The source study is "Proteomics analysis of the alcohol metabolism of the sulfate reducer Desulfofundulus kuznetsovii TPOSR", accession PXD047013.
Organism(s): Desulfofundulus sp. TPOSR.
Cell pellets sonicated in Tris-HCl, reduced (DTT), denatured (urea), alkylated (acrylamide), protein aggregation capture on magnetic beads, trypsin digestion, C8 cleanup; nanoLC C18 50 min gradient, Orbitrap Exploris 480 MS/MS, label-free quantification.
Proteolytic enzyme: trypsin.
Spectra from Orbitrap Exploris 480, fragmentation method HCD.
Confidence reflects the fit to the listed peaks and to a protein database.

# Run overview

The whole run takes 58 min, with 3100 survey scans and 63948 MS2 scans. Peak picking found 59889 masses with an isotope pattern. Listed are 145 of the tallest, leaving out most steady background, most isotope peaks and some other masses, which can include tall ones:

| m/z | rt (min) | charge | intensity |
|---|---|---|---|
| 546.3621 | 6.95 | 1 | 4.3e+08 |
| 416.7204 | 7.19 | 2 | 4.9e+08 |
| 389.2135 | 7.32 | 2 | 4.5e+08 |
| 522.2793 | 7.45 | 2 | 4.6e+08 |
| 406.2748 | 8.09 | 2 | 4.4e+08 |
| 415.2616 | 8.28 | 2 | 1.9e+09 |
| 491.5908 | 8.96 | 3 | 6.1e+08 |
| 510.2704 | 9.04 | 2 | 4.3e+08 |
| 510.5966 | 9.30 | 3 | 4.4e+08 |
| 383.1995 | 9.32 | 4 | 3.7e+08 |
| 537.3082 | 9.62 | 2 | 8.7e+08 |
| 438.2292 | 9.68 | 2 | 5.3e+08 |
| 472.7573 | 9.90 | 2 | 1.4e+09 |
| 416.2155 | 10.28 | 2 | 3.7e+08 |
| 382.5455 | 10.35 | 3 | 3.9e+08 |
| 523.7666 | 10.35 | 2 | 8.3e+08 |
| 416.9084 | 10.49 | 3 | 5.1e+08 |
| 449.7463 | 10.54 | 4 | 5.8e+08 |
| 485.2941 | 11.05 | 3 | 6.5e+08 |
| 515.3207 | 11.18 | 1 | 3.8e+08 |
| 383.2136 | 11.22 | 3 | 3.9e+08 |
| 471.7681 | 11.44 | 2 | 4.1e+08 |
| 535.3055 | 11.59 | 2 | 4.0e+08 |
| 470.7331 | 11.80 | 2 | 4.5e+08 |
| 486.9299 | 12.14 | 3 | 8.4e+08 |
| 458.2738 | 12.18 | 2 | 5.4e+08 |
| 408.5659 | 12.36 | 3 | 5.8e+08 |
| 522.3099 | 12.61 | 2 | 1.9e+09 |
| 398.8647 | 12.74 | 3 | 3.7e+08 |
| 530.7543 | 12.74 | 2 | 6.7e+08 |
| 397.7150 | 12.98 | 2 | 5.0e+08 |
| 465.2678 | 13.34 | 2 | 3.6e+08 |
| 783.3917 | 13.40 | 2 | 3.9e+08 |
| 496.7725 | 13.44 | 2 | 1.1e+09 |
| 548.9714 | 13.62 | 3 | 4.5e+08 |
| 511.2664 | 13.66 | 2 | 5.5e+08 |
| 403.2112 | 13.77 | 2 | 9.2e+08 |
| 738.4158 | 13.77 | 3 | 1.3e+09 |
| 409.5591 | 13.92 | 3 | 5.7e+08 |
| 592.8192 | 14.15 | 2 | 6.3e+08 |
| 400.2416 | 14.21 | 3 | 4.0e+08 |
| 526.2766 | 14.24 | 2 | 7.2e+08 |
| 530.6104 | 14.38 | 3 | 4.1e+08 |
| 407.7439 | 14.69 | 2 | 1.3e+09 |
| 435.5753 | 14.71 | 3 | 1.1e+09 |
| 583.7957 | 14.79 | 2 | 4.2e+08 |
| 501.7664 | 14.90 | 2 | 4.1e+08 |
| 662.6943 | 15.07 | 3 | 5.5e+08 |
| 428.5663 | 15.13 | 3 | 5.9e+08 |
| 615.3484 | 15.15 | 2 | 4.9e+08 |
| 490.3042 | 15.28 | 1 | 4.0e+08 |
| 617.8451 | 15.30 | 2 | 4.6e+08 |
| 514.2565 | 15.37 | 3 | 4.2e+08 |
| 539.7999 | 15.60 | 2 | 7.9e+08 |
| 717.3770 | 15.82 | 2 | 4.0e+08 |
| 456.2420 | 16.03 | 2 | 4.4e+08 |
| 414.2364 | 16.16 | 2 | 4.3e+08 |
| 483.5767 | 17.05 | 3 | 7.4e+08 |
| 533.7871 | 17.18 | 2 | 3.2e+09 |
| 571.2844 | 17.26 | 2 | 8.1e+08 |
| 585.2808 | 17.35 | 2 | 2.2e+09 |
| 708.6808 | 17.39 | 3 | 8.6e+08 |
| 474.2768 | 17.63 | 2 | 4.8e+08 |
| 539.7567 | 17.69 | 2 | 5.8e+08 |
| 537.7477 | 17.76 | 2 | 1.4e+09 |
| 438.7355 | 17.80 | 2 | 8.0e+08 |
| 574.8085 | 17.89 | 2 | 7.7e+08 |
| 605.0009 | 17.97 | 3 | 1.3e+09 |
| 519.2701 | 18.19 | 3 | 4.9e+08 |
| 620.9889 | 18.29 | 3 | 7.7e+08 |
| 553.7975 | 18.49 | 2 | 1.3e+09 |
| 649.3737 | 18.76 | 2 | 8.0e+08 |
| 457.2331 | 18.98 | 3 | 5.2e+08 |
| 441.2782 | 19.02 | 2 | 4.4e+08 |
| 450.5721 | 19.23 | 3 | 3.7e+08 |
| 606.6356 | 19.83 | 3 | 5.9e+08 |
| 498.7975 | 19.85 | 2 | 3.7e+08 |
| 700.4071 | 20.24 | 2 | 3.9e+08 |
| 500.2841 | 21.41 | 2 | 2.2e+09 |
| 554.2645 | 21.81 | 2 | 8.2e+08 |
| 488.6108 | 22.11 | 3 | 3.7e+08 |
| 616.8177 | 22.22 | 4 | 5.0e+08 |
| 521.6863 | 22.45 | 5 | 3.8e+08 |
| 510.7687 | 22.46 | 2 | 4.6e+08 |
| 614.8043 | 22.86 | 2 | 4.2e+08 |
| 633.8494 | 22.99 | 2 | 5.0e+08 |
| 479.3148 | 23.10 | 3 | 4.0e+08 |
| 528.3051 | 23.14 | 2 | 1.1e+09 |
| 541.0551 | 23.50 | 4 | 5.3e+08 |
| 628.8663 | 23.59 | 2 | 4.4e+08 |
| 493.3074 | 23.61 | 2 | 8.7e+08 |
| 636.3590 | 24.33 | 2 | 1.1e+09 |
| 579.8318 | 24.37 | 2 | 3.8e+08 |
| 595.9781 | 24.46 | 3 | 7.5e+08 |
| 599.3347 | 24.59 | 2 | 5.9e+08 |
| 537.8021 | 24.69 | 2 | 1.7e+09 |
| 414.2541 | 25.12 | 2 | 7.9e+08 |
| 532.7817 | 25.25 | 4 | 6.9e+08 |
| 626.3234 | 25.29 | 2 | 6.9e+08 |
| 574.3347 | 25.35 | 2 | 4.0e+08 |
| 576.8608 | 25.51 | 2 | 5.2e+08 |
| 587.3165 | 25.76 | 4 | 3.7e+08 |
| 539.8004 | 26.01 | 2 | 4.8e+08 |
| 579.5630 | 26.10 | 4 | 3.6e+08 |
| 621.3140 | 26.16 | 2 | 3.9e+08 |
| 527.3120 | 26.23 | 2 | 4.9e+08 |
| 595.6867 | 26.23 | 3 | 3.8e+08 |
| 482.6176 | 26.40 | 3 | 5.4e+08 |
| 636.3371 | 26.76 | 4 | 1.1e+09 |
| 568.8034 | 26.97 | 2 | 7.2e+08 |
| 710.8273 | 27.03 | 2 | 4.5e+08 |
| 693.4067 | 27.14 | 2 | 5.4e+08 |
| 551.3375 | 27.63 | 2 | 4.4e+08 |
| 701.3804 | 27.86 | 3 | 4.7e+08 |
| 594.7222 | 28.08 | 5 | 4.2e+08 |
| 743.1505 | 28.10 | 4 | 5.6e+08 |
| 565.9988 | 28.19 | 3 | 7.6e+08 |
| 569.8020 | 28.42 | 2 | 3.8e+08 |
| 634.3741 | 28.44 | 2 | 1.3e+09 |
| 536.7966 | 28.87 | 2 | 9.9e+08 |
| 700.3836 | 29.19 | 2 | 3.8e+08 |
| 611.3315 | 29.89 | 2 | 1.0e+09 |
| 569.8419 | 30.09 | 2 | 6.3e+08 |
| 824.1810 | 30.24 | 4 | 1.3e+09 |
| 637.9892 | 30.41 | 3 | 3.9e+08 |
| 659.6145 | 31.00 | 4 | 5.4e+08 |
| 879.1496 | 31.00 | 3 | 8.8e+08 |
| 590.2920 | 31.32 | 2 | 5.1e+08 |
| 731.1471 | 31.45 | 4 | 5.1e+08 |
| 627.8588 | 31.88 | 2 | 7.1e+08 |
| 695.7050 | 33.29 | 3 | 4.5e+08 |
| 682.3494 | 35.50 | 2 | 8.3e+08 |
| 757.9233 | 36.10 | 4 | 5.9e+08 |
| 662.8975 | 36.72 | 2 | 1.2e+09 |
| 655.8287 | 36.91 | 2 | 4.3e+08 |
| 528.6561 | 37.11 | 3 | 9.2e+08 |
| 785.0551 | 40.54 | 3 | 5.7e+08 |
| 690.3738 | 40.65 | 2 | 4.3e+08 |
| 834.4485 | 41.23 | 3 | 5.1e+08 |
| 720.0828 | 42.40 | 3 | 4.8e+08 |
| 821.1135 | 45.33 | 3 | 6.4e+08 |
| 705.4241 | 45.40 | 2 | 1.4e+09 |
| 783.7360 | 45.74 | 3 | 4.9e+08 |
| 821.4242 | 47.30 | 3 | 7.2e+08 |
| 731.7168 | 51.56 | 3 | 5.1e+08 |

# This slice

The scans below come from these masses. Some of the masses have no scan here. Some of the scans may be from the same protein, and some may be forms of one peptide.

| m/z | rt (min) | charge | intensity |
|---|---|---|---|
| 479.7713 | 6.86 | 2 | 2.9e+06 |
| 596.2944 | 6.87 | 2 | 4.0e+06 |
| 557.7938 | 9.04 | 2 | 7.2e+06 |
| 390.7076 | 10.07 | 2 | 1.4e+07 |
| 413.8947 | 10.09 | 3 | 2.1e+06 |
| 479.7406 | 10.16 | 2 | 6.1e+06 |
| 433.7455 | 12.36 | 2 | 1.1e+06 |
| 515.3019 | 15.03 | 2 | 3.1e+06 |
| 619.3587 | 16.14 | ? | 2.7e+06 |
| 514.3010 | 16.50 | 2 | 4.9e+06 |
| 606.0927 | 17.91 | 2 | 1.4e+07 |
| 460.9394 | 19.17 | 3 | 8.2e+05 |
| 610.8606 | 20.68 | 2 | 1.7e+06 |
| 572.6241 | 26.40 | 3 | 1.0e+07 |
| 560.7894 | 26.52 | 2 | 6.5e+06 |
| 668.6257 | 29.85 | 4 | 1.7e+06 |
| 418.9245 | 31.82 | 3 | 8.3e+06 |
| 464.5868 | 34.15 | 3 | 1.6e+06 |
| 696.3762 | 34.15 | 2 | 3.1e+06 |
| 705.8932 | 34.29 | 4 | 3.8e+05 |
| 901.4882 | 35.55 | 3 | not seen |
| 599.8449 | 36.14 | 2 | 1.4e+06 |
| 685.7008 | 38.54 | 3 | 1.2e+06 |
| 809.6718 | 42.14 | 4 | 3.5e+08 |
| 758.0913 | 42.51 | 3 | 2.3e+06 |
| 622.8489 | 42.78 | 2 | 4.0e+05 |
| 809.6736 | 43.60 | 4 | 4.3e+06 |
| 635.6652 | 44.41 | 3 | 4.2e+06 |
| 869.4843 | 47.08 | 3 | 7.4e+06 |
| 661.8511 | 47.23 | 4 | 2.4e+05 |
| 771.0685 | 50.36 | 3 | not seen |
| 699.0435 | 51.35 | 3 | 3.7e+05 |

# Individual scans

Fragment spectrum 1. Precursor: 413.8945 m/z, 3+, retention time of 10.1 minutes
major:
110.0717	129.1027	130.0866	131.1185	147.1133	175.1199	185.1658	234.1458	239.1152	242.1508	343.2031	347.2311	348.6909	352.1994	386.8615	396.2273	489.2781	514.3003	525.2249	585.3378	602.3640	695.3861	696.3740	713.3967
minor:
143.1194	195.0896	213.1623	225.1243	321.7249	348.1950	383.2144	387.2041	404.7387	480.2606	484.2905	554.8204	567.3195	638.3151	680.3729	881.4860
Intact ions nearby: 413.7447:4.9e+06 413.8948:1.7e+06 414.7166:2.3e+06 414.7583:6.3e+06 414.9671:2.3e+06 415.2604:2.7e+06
ID: MGHAGAIIERGK
Chance of being right: 0.90
From: Succinate--CoA ligase [ADP-forming] subunit alpha (sucD, A0A1M6BJV2, Desulfofundulus thermosubterraneus)
Annotation: 147.11 [y1]; 489.28 [y4]; 602.36 [y5]; 554.82 [y11^2+]; 525.22 [b6]; 638.32 [b7]; 129.10 [y1-H2O]; 130.09 [y1-NH3]; 585.34 [y5-NH3]; 242.15 [int. GAI]; 110.07 [immonium H]

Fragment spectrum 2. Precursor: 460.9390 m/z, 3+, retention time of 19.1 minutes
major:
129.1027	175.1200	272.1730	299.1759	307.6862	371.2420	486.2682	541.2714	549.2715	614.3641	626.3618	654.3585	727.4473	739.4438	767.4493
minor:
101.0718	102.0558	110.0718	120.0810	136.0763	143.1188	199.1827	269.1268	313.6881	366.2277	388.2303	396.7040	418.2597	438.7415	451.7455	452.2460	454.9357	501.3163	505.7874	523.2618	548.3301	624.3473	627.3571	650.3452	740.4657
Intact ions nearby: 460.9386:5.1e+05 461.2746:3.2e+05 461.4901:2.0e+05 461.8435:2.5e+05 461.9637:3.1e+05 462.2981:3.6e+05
ID: ERPASLLKDVPR
Chance of being right: 0.99
From: Tetrapyrrole methylase family protein / MazG family protein (SAMN02745219_01012, A0A1M6DV47, Desulfofundulus thermosubterraneus)
Annotation: 175.12 [y1]; 272.17 [y2]; 371.24 [y3]; 486.27 [y4]; 614.36 [y5]; 307.69 [y5^2+]; 727.45 [y6]; 548.33 [y10^2+]; 541.27 [b5]; 654.36 [b6]; 767.45 [b7]; 505.79 [b9^2+]; 299.18 [y5-NH3^2+]; 269.13 [b2-NH3]; 523.26 [b5-H2O]; 102.06 [a1]; 626.36 [a6]; 739.44 [a7]; 454.94 [precursor-H2O^3+]

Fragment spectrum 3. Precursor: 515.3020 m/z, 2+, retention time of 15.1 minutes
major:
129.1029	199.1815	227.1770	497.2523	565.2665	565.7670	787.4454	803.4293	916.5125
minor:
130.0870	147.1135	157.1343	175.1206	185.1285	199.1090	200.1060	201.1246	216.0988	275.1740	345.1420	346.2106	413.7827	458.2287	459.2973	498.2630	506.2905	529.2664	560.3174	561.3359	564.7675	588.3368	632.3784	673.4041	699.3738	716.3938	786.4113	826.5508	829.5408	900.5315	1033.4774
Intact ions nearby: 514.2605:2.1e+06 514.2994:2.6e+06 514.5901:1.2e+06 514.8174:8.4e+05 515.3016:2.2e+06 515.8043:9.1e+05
ID: IISQELAQK
Chance of being right: 0.99
From: Uncharacterized conserved protein YutE, UPF0331/DUF86 family (SAMN02745219_02004, A0A1M6HFT2, Desulfofundulus thermosubterraneus)
Annotation: 147.11 [y1]; 275.17 [y2]; 346.21 [y3]; 459.30 [y4]; 588.34 [y5]; 716.39 [y6]; 803.43 [y7]; 916.51 [y8]; 227.18 [b2]; 129.10 [y1-H2O]; 130.09 [y1-NH3]; 699.37 [y6-NH3]; 786.41 [y7-NH3]; 199.18 [a2]; 506.29 [precursor-H2O^2+]; 157.13 [int. LA-CO]; 185.13 [int. LA]; 200.11 [int. AQ]; 201.12 [int. IS]; 216.10 [int. SQ]; 345.14 [int. SQE]; 458.23 [int. ISQE]

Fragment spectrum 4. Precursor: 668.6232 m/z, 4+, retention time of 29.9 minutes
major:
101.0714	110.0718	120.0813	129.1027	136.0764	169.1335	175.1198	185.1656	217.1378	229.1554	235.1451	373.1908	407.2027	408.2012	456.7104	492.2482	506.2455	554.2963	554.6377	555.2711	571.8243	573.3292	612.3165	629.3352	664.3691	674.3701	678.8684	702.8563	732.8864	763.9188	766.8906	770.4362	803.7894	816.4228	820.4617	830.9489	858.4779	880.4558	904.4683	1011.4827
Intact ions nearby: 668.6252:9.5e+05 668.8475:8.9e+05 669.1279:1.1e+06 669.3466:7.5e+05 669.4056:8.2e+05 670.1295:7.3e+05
ID: VYTGRQAQKLGLVDELGNLRDAVR
Chance of being right: 0.90
From: Protease-4 (SAMN02745219_02842, A0A1M6KBX2, Desulfofundulus thermosubterraneus)
Annotation: 175.12 [y1]; 571.82 [y10^2+]; 629.34 [y11^2+]; 678.87 [y12^2+]; 763.92 [y14^2+]; 820.46 [y15^2+]; 803.79 [y22^3+]; 904.47 [b8]; 573.33 [b10^2+]; 235.15 [a2]; 664.37 [precursor-NH3^4+]; 101.07 [immonium Q]; 136.08 [immonium Y]

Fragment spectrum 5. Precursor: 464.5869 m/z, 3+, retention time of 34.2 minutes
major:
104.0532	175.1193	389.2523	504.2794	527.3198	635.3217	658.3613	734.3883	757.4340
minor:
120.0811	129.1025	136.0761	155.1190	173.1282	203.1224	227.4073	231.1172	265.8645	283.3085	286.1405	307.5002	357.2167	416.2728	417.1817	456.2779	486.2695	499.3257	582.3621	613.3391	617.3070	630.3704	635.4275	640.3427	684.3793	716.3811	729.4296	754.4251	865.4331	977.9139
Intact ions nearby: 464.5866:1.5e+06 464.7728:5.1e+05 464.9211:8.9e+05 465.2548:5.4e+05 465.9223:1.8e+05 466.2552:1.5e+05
ID: KIDVAMVMDTLR
Chance of being right: 0.99
From: Heterodisulfide reductase subunit C (SAMN02745219_00922, A0A1M6DI86, Desulfofundulus thermosubterraneus)
Annotation: 175.12 [y1]; 389.25 [y3]; 504.28 [y4]; 635.32 [y5]; 734.39 [y6]; 865.43 [y7]; 357.22 [b3]; 456.28 [b4]; 527.32 [b5]; 658.36 [b6]; 757.43 [b7]; 486.27 [y4-H2O]; 617.31 [y5-H2O]; 716.38 [y6-H2O]; 499.33 [a5]; 630.37 [a6]; 203.12 [int. MV-CO]; 231.12 [int. MV]; 286.14 [int. DVA]; 417.18 [int. DVAM]; 104.05 [immonium M]

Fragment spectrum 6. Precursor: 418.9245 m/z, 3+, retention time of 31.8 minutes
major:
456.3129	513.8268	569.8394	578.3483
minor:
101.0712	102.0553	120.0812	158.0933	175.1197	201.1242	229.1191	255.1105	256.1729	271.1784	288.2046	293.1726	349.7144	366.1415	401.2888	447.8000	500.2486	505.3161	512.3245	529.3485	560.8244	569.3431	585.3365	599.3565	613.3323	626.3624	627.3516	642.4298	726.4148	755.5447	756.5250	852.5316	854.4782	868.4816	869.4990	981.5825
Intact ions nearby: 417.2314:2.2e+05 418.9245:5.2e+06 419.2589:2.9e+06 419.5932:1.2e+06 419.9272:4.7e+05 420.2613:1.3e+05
ID: not identified

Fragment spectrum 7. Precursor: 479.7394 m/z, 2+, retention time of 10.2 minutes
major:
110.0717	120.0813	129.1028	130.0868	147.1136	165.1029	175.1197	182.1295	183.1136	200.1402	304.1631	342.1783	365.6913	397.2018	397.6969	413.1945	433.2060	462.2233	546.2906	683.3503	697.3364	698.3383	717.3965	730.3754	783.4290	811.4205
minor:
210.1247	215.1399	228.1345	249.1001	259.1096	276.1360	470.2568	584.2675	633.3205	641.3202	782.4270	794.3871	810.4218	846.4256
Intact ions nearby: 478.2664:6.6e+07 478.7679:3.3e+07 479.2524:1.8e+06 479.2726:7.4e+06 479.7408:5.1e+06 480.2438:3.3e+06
ID: FQHIEER
Chance of being right: 0.90
From: Tetrapyrrole methylase family protein / MazG family protein (SAMN02745219_01012, A0A1M6DV47, Desulfofundulus thermosubterraneus)
Annotation: 175.12 [y1]; 304.16 [y2]; 433.21 [y3]; 546.29 [y4]; 683.35 [y5]; 342.18 [y5^2+]; 276.14 [b2]; 413.19 [b3]; 794.39 [y6-NH3]; 397.20 [y6-H2O^2+]; 397.70 [y6-NH3^2+]; 259.11 [b2-NH3]; 110.07 [immonium H]; 120.08 [immonium F]

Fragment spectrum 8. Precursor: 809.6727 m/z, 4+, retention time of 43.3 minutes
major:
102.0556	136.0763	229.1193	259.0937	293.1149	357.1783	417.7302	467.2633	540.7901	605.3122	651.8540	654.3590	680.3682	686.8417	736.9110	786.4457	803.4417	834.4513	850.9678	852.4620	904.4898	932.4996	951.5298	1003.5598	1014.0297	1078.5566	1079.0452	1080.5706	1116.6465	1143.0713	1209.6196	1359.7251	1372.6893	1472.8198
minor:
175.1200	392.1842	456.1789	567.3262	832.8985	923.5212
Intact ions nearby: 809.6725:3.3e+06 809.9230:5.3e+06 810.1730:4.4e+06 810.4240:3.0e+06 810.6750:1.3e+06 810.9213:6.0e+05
ID: IAEGIDRPVEINGTSAASGAVEP(+15.99)PPAM(+15.99)ERLR
Chance of being right: 0.10
Competing matches: IAEGIDRPVEINGTSAASGAVEPP(+15.99)PAM(+15.99)ERLR (0.10); IAEGIDRPVEINGTSAASGAVEPPP(+15.99)AM(+15.99)ERLR (0.10)
The fragments leave the site open.
From: SNF2 family N-terminal domain-containing protein (SAMN02745219_00717, A0A1M6CQ88, Desulfofundulus thermosubterraneus), if the peptide is right
Annotation, assuming the first: 175.12 [y1]; 1078.56 [y21^2+]; 1143.07 [y22^2+]; 852.46 [b8]; 951.53 [b9]; 1080.57 [b10]; 540.79 [b10^2+]; 654.36 [b12^2+]; 1209.62 [y10-H2O]; 605.31 [y10-H2O^2+]; 834.45 [b8-H2O]; 417.73 [b8-H2O^2+]; 467.26 [b9-H2O^2+]; 357.18 [int. EIN]; 102.06 [immonium E]

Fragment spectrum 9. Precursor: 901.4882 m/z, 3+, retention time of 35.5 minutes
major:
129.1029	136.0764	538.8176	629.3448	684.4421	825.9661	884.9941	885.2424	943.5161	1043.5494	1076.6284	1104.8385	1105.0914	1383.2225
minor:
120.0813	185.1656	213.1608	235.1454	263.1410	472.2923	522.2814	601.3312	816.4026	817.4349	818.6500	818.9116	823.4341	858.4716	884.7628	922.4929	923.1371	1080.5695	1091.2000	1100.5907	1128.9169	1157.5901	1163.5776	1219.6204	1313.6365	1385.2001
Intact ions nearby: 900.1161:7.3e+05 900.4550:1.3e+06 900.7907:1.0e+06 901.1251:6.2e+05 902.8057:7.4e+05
ID: LVASDVKLTLMEYYPASHPVTVIR
Chance of being right: 0.60
From: Tetrapyrrole methylase family protein / MazG family protein (SAMN02745219_01012, A0A1M6DV47, Desulfofundulus thermosubterraneus), if the peptide is right
Annotation: 684.44 [y6]; 1076.63 [y10]; 538.82 [y10^2+]; 213.16 [b2]; 1100.59 [y19-NH3^2+]; 185.17 [a2]; 136.08 [immonium Y]

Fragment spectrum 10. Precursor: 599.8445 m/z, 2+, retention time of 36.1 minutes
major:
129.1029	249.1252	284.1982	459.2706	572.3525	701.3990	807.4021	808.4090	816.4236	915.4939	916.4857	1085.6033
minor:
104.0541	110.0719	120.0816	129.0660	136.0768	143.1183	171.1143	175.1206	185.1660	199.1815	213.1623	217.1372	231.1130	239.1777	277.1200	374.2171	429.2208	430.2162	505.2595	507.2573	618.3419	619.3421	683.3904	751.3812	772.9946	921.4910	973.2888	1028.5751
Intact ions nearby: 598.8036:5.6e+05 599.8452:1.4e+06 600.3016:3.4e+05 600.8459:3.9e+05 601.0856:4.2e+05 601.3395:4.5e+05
ID: LGLVDELGNLR
Chance of being right: 0.99
From: Protease-4 (SAMN02745219_02842, A0A1M6KBX2, Desulfofundulus thermosubterraneus)
Annotation: 175.12 [y1]; 459.27 [y4]; 572.35 [y5]; 701.40 [y6]; 816.42 [y7]; 915.49 [y8]; 1028.58 [y9]; 1085.60 [y10]; 171.11 [b2]; 284.20 [b3]; 683.39 [y6-H2O]; 143.12 [a2]; 185.17 [int. LV-CO]; 213.16 [int. LV]

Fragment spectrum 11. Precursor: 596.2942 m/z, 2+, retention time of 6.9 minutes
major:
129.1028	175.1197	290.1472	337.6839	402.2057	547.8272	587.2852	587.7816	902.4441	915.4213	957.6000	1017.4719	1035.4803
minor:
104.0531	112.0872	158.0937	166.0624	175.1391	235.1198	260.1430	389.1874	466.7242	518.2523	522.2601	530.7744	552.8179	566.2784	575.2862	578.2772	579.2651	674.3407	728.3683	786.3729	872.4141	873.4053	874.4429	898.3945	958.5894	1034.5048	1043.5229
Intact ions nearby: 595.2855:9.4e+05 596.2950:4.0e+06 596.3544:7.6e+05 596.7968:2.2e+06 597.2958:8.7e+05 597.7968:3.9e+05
ID: MKEERVEDR
Chance of being right: 0.99
From: DNA integrity scanning protein DisA (disA, A0A6N7IPS7, Desulfofundulus thermobenzoicus)
Annotation: 175.12 [y1]; 290.15 [y2]; 337.68 [y5^2+]; 402.21 [y6^2+]; 466.72 [y7^2+]; 530.77 [y8^2+]; 260.14 [b2]; 389.19 [b3]; 902.44 [b7]; 1017.47 [b8]; 158.09 [y1-NH3]; 786.37 [y6-NH3]; 915.42 [y7-NH3]; 1043.52 [y8-NH3]; 522.26 [y8-NH3^2+]; 874.44 [a7]; 587.29 [precursor-H2O^2+]; 587.78 [precursor-NH3^2+]; 104.05 [immonium M]; 112.09 [immonium R-NH3]

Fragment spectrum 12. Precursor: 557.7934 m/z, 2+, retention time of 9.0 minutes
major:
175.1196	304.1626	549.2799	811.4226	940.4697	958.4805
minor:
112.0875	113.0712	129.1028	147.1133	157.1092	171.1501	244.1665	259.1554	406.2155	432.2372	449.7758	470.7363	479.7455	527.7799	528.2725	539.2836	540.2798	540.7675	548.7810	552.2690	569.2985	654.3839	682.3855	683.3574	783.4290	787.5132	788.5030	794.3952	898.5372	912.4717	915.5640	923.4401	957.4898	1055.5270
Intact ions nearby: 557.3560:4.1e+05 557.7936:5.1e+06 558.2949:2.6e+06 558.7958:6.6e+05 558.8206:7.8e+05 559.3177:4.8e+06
Against scan 7, the neutral mass is about 156.11 Da heavier. Recurring here: scan 7's y1, y2 and y5. Moved by the same mass: that scan's b2 to 432.24 (b3 here), b3 to 569.30 (b4 here).
ID: RFQHIEER
Chance of being right: 0.99
From: Tetrapyrrole methylase family protein / MazG family protein (SAMN02745219_01012, A0A1M6DV47, Desulfofundulus thermosubterraneus)
Annotation: 175.12 [y1]; 304.16 [y2]; 683.36 [y5]; 958.48 [y7]; 479.75 [y7^2+]; 432.24 [b3]; 569.30 [b4]; 682.39 [b5]; 811.42 [b6]; 406.22 [b6^2+]; 940.47 [b7]; 470.74 [b7^2+]; 157.11 [y1-H2O]; 552.27 [b4-NH3]; 794.40 [b6-NH3]; 923.44 [b7-NH3]; 654.38 [a5]; 783.43 [a6]; 912.47 [a7]; 548.78 [precursor-H2O^2+]; 549.28 [precursor-NH3^2+]; 112.09 [immonium R-NH3]

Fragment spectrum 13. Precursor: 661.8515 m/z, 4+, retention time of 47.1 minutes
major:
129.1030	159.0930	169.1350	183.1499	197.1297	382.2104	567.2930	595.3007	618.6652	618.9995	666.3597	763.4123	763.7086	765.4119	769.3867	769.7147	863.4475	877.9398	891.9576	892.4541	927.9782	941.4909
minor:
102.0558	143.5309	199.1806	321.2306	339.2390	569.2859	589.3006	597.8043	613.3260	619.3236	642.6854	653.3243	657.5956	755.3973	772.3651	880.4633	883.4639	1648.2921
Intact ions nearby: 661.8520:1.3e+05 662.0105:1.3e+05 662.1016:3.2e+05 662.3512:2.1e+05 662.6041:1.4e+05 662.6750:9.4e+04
ID: KPIPPILEDLAQTVGDGVPVASYAR plus a potassium ion in place of a proton (+37.956 Da), site not determined
Chance of being right: 0.40
From: L-fuculose-phosphate aldolase (SAMN02745219_01218, A0A1M6EJD1, Desulfofundulus thermosubterraneus), if the peptide is right
Annotation: 567.29 [y5]; 666.36 [y6]; 763.41 [y7]; 382.21 [y7^2+]; 339.24 [b3]; 863.45 [b16^2+]; 891.96 [b17^2+]; 941.49 [b18^2+]; 321.23 [b3-H2O]; 657.60 [precursor-NH3^4+]; 169.14 [int. VP-CO]; 197.13 [int. VP]; 589.30 [int. PVASYA]; 892.45 [b17^2+ M+1]

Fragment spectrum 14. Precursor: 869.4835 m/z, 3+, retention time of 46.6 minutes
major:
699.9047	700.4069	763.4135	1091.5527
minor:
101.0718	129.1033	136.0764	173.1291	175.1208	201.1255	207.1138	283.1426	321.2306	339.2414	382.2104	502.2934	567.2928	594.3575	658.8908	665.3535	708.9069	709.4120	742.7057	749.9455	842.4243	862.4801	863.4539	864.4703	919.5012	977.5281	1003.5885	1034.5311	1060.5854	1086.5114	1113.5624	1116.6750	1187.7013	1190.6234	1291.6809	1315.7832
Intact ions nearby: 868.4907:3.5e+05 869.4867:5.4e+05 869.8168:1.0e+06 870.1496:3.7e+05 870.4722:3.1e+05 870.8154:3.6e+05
ID: KPIPPILEDLAQTVGDGVPVASYAR
Chance of being right: 0.99
From: L-fuculose-phosphate aldolase (SAMN02745219_01218, A0A1M6EJD1, Desulfofundulus thermosubterraneus)
Annotation: 175.12 [y1]; 567.29 [y5]; 763.41 [y7]; 382.21 [y7^2+]; 862.48 [y8]; 919.50 [y9]; 1034.53 [y10]; 1091.55 [y11]; 1190.62 [y12]; 1291.68 [y13]; 339.24 [b3]; 1003.59 [b9]; 502.29 [b9^2+]; 1116.68 [b10]; 1187.70 [b11]; 594.36 [b11^2+]; 1315.78 [b12]; 708.91 [b13^2+]; 321.23 [b3-H2O]; 699.90 [b13-H2O^2+]; 700.41 [b13-NH3^2+]; 749.95 [b14-NH3^2+]; 864.47 [b17-NH3^2+]; 173.13 [int. TV-CO]; 201.13 [int. TV]; 665.35 [int. PPILED]; 101.07 [immonium Q]; 136.08 [immonium Y]; 709.41 [b13^2+ M+1]

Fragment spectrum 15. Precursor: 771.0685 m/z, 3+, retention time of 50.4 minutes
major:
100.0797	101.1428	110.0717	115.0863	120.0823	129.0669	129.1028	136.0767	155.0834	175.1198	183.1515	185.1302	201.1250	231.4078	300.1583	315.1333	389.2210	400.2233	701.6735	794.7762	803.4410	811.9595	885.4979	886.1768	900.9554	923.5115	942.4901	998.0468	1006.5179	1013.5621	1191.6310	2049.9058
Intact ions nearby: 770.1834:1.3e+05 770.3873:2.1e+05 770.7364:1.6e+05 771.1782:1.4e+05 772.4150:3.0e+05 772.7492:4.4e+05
ID: unassigned

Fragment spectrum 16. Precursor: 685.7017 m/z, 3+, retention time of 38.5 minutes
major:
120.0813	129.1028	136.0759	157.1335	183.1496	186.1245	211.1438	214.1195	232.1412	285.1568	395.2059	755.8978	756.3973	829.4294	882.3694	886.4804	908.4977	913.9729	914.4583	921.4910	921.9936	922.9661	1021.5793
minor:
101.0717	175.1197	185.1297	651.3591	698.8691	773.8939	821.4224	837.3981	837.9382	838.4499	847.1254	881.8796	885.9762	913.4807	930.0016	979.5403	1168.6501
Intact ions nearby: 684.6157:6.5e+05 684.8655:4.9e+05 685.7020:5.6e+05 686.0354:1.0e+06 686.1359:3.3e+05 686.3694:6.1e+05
ID: NVALFNNNFLGSIQKYGR
Chance of being right: 0.99
From: Heterodisulfide reductase subunit C (SAMN02745219_00922, A0A1M6DI86, Desulfofundulus thermosubterraneus)
Annotation: 175.12 [y1]; 232.14 [y2]; 395.21 [y3]; 651.36 [y5]; 908.50 [y8]; 1021.58 [y9]; 1168.65 [y10]; 698.87 [y12^2+]; 755.90 [y13^2+]; 829.43 [y14^2+]; 885.98 [y15^2+]; 921.49 [y16^2+]; 214.12 [b2]; 285.16 [b3]; 186.12 [a2]; 157.13 [int. AL-CO]; 185.13 [int. AL]; 101.07 [immonium Q]; 120.08 [immonium F]; 136.08 [immonium Y]; 756.40 [y13^2+ M+1]; 886.48 [y15^2+ M+1]; 921.99 [y16^2+ M+1]

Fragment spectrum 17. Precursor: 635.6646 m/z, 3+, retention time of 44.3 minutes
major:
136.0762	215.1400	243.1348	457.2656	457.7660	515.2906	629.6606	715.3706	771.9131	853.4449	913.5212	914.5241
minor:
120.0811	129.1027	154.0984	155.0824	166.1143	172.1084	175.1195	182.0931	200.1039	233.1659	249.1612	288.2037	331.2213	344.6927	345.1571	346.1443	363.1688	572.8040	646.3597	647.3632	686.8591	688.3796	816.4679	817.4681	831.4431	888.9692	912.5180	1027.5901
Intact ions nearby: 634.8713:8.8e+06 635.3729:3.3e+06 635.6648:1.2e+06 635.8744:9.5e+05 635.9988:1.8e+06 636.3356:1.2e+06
ID: QAYIGLDDLLDEIDRR
Chance of being right: 0.99
From: TIGR02677 family protein (SAMN02745219_02385, A0A1M6IP85, Desulfofundulus thermosubterraneus)
Annotation: 175.12 [y1]; 331.22 [y2]; 166.11 [y2^2+]; 688.38 [y5]; 344.69 [y5^2+]; 515.29 [y8^2+]; 572.80 [y9^2+]; 686.86 [y11^2+]; 715.37 [y12^2+]; 771.91 [y13^2+]; 853.44 [y14^2+]; 888.97 [y15^2+]; 200.10 [b2]; 363.17 [b3]; 646.36 [b6]; 182.09 [b2-H2O]; 345.16 [b3-H2O]; 346.14 [b3-NH3]; 172.11 [a2]; 629.66 [precursor-H2O^3+]; 215.14 [int. EI-CO]; 243.13 [int. EI]; 136.08 [immonium Y]

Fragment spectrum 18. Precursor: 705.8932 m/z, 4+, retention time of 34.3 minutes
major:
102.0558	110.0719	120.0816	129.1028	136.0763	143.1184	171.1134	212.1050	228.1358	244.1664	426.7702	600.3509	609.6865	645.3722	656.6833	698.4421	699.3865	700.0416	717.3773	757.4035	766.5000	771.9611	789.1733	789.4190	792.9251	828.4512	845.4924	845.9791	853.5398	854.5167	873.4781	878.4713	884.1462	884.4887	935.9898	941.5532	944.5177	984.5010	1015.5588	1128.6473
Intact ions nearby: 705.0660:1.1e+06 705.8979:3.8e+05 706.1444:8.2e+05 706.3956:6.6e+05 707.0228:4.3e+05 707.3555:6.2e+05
ID: AVVLRLNSPGGTAAGAQEIAAEVDNLRK
Chance of being right: 0.90
From: Protease-4 (SAMN02745219_02842, A0A1M6KBX2, Desulfofundulus thermosubterraneus)
Annotation: 645.37 [y5]; 873.48 [y7]; 944.52 [y8]; 1015.56 [y9]; 1128.65 [y10]; 757.40 [y14^2+]; 792.93 [y15^2+]; 828.45 [y16^2+]; 935.99 [y19^2+]; 984.50 [y20^2+]; 656.68 [y20^3+]; 884.15 [y26^3+]; 171.11 [b2]; 766.50 [b7]; 853.54 [b8]; 129.10 [y1-H2O]; 143.12 [a2]; 212.11 [int. PGG]; 228.14 [int. LN]; 102.06 [immonium E]; 884.49 [y26^3+ M+1]

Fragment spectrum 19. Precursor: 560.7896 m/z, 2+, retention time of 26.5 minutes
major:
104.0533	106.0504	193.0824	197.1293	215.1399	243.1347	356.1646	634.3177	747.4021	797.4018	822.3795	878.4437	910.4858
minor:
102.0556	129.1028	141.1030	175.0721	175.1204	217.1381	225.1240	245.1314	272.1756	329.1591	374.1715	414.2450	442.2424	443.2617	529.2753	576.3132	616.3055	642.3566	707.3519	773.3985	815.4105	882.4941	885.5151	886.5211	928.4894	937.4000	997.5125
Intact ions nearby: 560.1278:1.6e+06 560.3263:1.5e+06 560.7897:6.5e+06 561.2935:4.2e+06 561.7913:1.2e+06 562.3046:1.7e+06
ID: ELMLGRDLSS
Chance of being right: 0.99
From: Uncharacterized protein (SAMN02745219_00416, A0A1M6BJK9, Desulfofundulus thermosubterraneus)
Annotation: 106.05 [y1]; 193.08 [y2]; 634.32 [y6]; 747.40 [y7]; 878.44 [y8]; 243.13 [b2]; 374.17 [b3]; 815.41 [b7]; 928.49 [b8]; 175.07 [y2-H2O]; 616.31 [y6-H2O]; 225.12 [b2-H2O]; 356.16 [b3-H2O]; 797.40 [b7-H2O]; 910.49 [b8-H2O]; 997.51 [b9-H2O]; 102.06 [a1]; 215.14 [a2]; 217.14 [int. LM-CO]; 245.13 [int. LM]; 329.16 [int. GRD]; 442.24 [int. LGRD]; 104.05 [immonium M]

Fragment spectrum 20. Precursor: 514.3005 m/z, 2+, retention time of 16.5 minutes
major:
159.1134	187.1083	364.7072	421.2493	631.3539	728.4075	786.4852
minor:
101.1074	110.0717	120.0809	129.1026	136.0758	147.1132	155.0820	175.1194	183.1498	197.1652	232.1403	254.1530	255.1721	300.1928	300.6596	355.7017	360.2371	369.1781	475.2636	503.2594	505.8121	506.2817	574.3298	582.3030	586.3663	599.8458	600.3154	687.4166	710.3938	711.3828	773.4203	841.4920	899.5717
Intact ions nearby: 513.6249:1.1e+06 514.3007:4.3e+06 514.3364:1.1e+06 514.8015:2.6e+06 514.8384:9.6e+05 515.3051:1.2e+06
ID: VSLPAGAEKR
Chance of being right: 0.90
From: DUF4350 domain-containing protein (SAMN02745219_00205, A0A1M6AN28, Desulfofundulus thermosubterraneus)
Annotation: 175.12 [y1]; 631.35 [y6]; 728.41 [y7]; 364.71 [y7^2+]; 841.49 [y8]; 421.25 [y8^2+]; 187.11 [b2]; 300.19 [b3]; 710.39 [y7-H2O]; 711.38 [y7-NH3]; 355.70 [y7-H2O^2+]; 159.11 [a2]; 101.11 [immonium K]

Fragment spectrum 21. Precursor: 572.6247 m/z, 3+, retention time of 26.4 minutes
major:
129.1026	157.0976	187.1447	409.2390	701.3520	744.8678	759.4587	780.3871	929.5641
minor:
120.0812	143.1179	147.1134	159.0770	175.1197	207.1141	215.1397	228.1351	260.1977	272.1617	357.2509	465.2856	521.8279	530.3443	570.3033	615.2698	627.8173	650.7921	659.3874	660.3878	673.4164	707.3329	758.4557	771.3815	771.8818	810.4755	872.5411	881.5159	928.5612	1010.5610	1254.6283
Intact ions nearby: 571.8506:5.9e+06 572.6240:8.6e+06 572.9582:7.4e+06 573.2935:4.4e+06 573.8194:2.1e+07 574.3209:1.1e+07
ID: GVASFDEEAHRWALK
Chance of being right: 0.99
From: Nicotinamidase/pyrazinamidase (SAMN02745219_00961, A0A1M6DL03, Desulfofundulus thermosubterraneus)
Annotation: 147.11 [y1]; 260.20 [y2]; 673.42 [y5]; 810.48 [y6]; 881.52 [y7]; 1010.56 [y8]; 570.30 [y9^2+]; 1254.63 [y10]; 627.82 [y10^2+]; 701.35 [y11^2+]; 744.87 [y12^2+]; 780.39 [y13^2+]; 157.10 [b2]; 228.14 [b3]; 771.38 [y13-H2O^2+]; 129.10 [a2]; 159.08 [int. AS]; 120.08 [immonium F]; 771.88 [y13-H2O^2+ M+1]

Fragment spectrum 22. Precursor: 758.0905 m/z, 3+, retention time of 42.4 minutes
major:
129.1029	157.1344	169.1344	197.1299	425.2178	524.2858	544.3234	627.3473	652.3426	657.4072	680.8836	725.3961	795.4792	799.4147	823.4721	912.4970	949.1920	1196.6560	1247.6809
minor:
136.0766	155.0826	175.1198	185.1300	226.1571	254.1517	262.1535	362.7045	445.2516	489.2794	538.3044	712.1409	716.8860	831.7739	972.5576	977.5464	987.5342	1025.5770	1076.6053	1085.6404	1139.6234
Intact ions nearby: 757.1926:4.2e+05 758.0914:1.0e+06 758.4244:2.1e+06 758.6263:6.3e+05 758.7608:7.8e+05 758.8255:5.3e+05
ID: LDRLEPVPGVGNIIFQVYSR
Chance of being right: 0.99
From: Tetrapyrrole methylase family protein / MazG family protein (SAMN02745219_01012, A0A1M6DV47, Desulfofundulus thermosubterraneus)
Annotation: 175.12 [y1]; 262.15 [y2]; 425.22 [y3]; 524.29 [y4]; 652.34 [y5]; 799.41 [y6]; 912.50 [y7]; 1025.58 [y8]; 1139.62 [y9]; 1196.66 [y10]; 725.40 [y13^2+]; 627.35 [b5]; 362.70 [b6^2+]; 823.47 [b7]; 977.55 [b9]; 489.28 [b9^2+]; 1076.61 [b10]; 1247.68 [b12]; 680.88 [b13^2+]; 716.89 [y13-NH3^2+]; 795.48 [a7]; 155.08 [int. PG]; 169.13 [int. PV-CO]; 197.13 [int. PV]; 254.15 [int. VPG]; 538.30 [int. PGVGNI]; 136.08 [immonium Y]

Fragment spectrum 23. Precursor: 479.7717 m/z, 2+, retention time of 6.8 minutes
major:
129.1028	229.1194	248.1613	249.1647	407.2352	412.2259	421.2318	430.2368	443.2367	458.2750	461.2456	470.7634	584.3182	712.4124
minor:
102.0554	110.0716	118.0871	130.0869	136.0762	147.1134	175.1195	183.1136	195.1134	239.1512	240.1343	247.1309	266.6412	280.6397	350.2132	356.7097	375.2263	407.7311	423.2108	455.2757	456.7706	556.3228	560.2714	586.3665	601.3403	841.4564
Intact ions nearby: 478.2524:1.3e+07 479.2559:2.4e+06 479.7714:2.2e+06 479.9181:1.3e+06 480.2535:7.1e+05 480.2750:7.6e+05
ID: VRQAEKEV
Chance of being right: 0.99
From: Heterodisulfide reductase subunit C (SAMN02745219_00922, A0A1M6DI86, Desulfofundulus thermosubterraneus)
Annotation: 118.09 [y1]; 247.13 [y2]; 375.23 [y3]; 430.24 [y7^2+]; 455.28 [b4]; 584.32 [b5]; 712.41 [b6]; 356.71 [b6^2+]; 841.46 [b7]; 421.23 [b7^2+]; 229.12 [y2-H2O]; 239.15 [b2-NH3]; 412.23 [b7-H2O^2+]; 556.32 [a5]; 470.76 [precursor-H2O^2+]; 102.06 [immonium E]
Another precursor seems to contribute: RHEHYEKPSVR/3 at m/z 479.92, with 175.12 [y1]; 423.21 [b3]; 458.28 [y4]; 560.27 [b4]; 586.37 [y5]

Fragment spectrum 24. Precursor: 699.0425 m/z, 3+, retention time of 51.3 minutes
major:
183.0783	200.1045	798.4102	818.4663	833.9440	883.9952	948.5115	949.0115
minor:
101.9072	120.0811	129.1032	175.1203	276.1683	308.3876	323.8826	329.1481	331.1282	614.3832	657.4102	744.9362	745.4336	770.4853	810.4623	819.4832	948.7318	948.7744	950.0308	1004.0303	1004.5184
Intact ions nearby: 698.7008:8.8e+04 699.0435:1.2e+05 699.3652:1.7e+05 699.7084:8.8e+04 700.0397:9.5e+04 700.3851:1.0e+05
ID: AQEMFNFLVIRDLLETR
Chance of being right: 0.90
From: SNF2 family N-terminal domain-containing protein (SAMN02745219_00717, A0A1M6CQ88, Desulfofundulus thermosubterraneus)
Annotation: 175.12 [y1]; 276.17 [y2]; 614.38 [y10^2+]; 744.94 [y12^2+]; 818.47 [y13^2+]; 884.00 [y14^2+]; 948.51 [y15^2+]; 200.10 [b2]; 329.15 [b3]; 1004.03 [y16-NH3^2+]; 183.08 [b2-NH3]; 120.08 [immonium F]; 745.43 [y12^2+ M+1]; 949.01 [y15^2+ M+1]

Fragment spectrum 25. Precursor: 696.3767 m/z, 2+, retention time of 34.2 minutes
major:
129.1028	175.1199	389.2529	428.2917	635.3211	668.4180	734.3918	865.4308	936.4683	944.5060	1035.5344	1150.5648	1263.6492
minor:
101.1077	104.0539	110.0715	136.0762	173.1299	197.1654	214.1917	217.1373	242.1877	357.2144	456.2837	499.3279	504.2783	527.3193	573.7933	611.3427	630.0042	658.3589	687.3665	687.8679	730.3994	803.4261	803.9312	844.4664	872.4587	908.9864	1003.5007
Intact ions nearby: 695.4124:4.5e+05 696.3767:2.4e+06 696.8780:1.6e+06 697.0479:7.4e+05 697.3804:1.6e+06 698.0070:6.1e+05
The same neutral mass as scan 5, in a different charge state and at about the same time. The peaks in common include that scan's b5, b6, y1, y3, y4, y5, y6 and y7.
ID: KIDVAMVMDTLR
Chance of being right: 0.99
From: Heterodisulfide reductase subunit C (SAMN02745219_00922, A0A1M6DI86, Desulfofundulus thermosubterraneus)
Annotation: 175.12 [y1]; 389.25 [y3]; 504.28 [y4]; 635.32 [y5]; 734.39 [y6]; 865.43 [y7]; 936.47 [y8]; 1035.53 [y9]; 1150.56 [y10]; 1263.65 [y11]; 242.19 [b2]; 357.21 [b3]; 456.28 [b4]; 527.32 [b5]; 658.36 [b6]; 1003.50 [b9]; 101.11 [a1]; 214.19 [a2]; 428.29 [a4]; 499.33 [a5]; 687.37 [precursor-H2O^2+]; 687.87 [precursor-NH3^2+]; 104.05 [immonium M]

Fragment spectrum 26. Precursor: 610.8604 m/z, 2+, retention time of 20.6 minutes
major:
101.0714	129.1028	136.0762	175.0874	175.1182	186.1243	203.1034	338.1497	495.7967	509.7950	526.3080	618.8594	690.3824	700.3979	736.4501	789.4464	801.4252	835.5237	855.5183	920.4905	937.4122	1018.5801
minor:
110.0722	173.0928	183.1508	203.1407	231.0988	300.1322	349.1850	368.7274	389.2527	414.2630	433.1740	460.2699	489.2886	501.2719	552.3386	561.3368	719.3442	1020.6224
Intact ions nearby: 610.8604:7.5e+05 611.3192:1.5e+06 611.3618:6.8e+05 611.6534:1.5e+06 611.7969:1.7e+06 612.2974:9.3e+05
ID: KMTKPVVAYIA
Chance of being right: 0.65
From: Succinate--CoA ligase [ADP-forming] subunit alpha (sucD, A0A1M6BJV2, Desulfofundulus thermosubterraneus), if the peptide is right
Annotation: 203.14 [y2]; 489.29 [b4]; 855.52 [b8]; 1018.58 [b9]; 509.80 [b9^2+]; 136.08 [immonium Y]

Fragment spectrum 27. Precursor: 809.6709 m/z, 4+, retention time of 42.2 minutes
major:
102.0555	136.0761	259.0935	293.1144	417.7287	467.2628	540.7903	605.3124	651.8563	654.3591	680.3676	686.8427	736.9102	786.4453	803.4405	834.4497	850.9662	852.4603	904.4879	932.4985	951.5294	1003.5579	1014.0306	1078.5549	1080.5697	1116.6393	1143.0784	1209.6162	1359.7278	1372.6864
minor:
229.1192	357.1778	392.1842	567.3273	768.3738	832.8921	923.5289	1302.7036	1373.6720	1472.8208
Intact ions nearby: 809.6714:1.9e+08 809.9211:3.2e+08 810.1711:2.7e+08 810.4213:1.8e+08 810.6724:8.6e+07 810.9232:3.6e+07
ID: IAEGIDRPVEINGTSAASGAVEP(+15.99)PPAM(+15.99)ERLR
Chance of being right: 0.10
Competing matches: IAEGIDRPVEINGTSAASGAVEPP(+15.99)PAM(+15.99)ERLR (0.10); IAEGIDRPVEINGTSAASGAVEPPP(+15.99)AM(+15.99)ERLR (0.10)
The fragments leave the site open.
From: SNF2 family N-terminal domain-containing protein (SAMN02745219_00717, A0A1M6CQ88, Desulfofundulus thermosubterraneus), if the peptide is right
Annotation, assuming the first: 1078.55 [y21^2+]; 1143.08 [y22^2+]; 852.46 [b8]; 951.53 [b9]; 1080.57 [b10]; 540.79 [b10^2+]; 654.36 [b12^2+]; 1209.62 [y10-H2O]; 605.31 [y10-H2O^2+]; 834.45 [b8-H2O]; 417.73 [b8-H2O^2+]; 467.26 [b9-H2O^2+]; 923.53 [a9]; 357.18 [int. EIN]; 102.06 [immonium E]

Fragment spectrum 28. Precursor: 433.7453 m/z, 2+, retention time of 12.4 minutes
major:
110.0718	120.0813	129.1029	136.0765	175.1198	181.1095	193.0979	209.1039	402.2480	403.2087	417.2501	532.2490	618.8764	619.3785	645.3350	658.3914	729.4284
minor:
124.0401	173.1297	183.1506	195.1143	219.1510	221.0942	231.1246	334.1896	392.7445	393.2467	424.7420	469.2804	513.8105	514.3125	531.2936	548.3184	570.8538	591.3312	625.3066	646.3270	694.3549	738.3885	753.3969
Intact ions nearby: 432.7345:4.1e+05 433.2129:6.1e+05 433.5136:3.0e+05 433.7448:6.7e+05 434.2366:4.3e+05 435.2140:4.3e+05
ID: HAGAIIER
Chance of being right: 0.90
From: Succinate--CoA ligase [ADP-forming] subunit alpha (sucD, A0A1M6BJV2, Desulfofundulus thermosubterraneus)
Annotation: 175.12 [y1]; 417.25 [y3]; 658.39 [y6]; 729.43 [y7]; 209.10 [b2]; 181.11 [a2]; 424.74 [precursor-H2O^2+]; 110.07 [immonium H]

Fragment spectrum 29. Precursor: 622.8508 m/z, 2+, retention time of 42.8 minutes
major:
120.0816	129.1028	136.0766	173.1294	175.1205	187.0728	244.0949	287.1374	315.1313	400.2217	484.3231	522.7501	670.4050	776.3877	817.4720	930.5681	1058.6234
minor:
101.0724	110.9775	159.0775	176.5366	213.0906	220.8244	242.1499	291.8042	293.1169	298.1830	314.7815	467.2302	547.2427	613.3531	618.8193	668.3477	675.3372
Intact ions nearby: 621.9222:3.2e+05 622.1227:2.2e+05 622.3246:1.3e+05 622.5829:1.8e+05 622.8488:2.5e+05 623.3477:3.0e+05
ID: GEGALFWPVLR
Chance of being right: 0.90
From: SNF2 family N-terminal domain-containing protein (SAMN02745219_00717, A0A1M6CQ88, Desulfofundulus thermosubterraneus)
Annotation: 175.12 [y1]; 484.32 [y4]; 670.41 [y5]; 817.47 [y6]; 930.57 [y7]; 1058.62 [y9]; 187.07 [b2]; 244.09 [b3]; 315.13 [b4]; 159.08 [a2]; 287.14 [a4]; 242.15 [int. GAL]; 120.08 [immonium F]

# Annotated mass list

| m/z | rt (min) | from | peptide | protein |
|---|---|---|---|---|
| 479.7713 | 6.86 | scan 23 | VRQAEKEV | Heterodisulfide reductase subunit C (A0A1M6DI86) |
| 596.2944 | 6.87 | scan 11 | MKEERVEDR | disA |
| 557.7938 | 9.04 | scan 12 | RFQHIEER | Tetrapyrrole methylase family protein / MazG family protein (A0A1M6DV47) |
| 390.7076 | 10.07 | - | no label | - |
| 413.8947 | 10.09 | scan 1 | MGHAGAIIERGK | sucD |
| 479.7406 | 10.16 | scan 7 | FQHIEER | Tetrapyrrole methylase family protein / MazG family protein (A0A1M6DV47) |
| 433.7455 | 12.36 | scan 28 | HAGAIIER | sucD |
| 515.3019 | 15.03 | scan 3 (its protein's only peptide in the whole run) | IISQELAQK | Uncharacterized conserved protein YutE, UPF0331/DUF86 family (A0A1M6HFT2) (rests on one peptide) |
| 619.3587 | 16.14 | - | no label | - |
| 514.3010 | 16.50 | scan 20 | VSLPAGAEKR | DUF4350 domain-containing protein (A0A1M6AN28) |
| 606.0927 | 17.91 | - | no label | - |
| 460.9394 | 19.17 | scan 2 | ERPASLLKDVPR | Tetrapyrrole methylase family protein / MazG family protein (A0A1M6DV47) |
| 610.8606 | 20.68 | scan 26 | KMTKPVVAYIA (uncertain) | sucD, if the peptide is right |
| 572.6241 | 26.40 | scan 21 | GVASFDEEAHRWALK | Nicotinamidase/pyrazinamidase (A0A1M6DL03) |
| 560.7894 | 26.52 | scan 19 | ELMLGRDLSS | Uncharacterized protein (A0A1M6BJK9) |
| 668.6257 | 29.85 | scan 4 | VYTGRQAQKLGLVDELGNLRDAVR | Protease-4 (A0A1M6KBX2) |
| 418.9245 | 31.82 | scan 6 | no label | - |
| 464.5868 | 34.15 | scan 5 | KIDVAMVMDTLR | Heterodisulfide reductase subunit C (A0A1M6DI86) |
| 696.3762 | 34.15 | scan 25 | KIDVAMVMDTLR | Heterodisulfide reductase subunit C (A0A1M6DI86) |
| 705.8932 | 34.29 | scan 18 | AVVLRLNSPGGTAAGAQEIAAEVDNLRK | Protease-4 (A0A1M6KBX2) |
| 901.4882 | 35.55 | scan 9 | LVASDVKLTLMEYYPASHPVTVIR (uncertain) | Tetrapyrrole methylase family protein / MazG family protein (A0A1M6DV47), if the peptide is right |
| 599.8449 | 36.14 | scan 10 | LGLVDELGNLR | Protease-4 (A0A1M6KBX2) |
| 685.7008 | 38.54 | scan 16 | NVALFNNNFLGSIQKYGR | Heterodisulfide reductase subunit C (A0A1M6DI86) |
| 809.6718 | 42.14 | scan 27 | IAEGIDRPVEINGTSAASGAVEP(+15.99)PPAM(+15.99)ERLR (only a guess) | SNF2 family N-terminal domain-containing protein (A0A1M6CQ88), if the peptide is right |
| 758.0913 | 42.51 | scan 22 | LDRLEPVPGVGNIIFQVYSR | Tetrapyrrole methylase family protein / MazG family protein (A0A1M6DV47) |
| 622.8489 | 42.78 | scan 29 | GEGALFWPVLR | SNF2 family N-terminal domain-containing protein (A0A1M6CQ88) |
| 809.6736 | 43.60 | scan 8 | IAEGIDRPVEINGTSAASGAVEP(+15.99)PPAM(+15.99)ERLR (only a guess) | SNF2 family N-terminal domain-containing protein (A0A1M6CQ88), if the peptide is right |
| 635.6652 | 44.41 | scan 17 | QAYIGLDDLLDEIDRR | TIGR02677 family protein (A0A1M6IP85) |
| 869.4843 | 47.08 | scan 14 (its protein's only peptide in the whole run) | KPIPPILEDLAQTVGDGVPVASYAR | L-fuculose-phosphate aldolase (A0A1M6EJD1) (rests on one peptide) |
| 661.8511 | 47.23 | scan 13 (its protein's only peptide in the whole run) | KPIPPILEDLAQTVGDGVPVASYAR and a potassium ion in place of a proton (+37.956 Da), position not fixed by the fragments (only a guess) | L-fuculose-phosphate aldolase (A0A1M6EJD1), if the peptide is right (rests on one peptide) |
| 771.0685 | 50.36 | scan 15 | no label | - |
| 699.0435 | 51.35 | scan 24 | AQEMFNFLVIRDLLETR | SNF2 family N-terminal domain-containing protein (A0A1M6CQ88) |

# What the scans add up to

- Scans 1 and 28: 2 peptides of Succinate--CoA ligase [ADP-forming] subunit alpha (sucD, A0A1M6BJV2, Desulfofundulus thermosubterraneus). These scans cover residues 244-255 of its 288 residues. Scan 26 may belong here too.
- Scans 2, 7, 12 and 22: 4 peptides of Tetrapyrrole methylase family protein / MazG family protein (SAMN02745219_01012, A0A1M6DV47, Desulfofundulus thermosubterraneus). These scans cover residues 146-165, 356-367 and 454-461 of its 508 residues. Scan 9 may belong here too.
- Scans 4, 10 and 18: 3 peptides of Protease-4 (SAMN02745219_02842, A0A1M6KBX2, Desulfofundulus thermosubterraneus). These scans cover residues 85-112 and 230-253 of its 322 residues.
- Scans 5, 16, 23 and 25: 3 peptides of Heterodisulfide reductase subunit C (SAMN02745219_00922, A0A1M6DI86, Desulfofundulus thermosubterraneus). These scans cover residues 86-97, 113-130 and 183-190 of its 190 residues.
- Scans 24 and 29: 2 peptides of SNF2 family N-terminal domain-containing protein (SAMN02745219_00717, A0A1M6CQ88, Desulfofundulus thermosubterraneus). These scans cover residues 1179-1195 and 1200-1210 of its 1303 residues. Scans 8 and 27 may belong here too.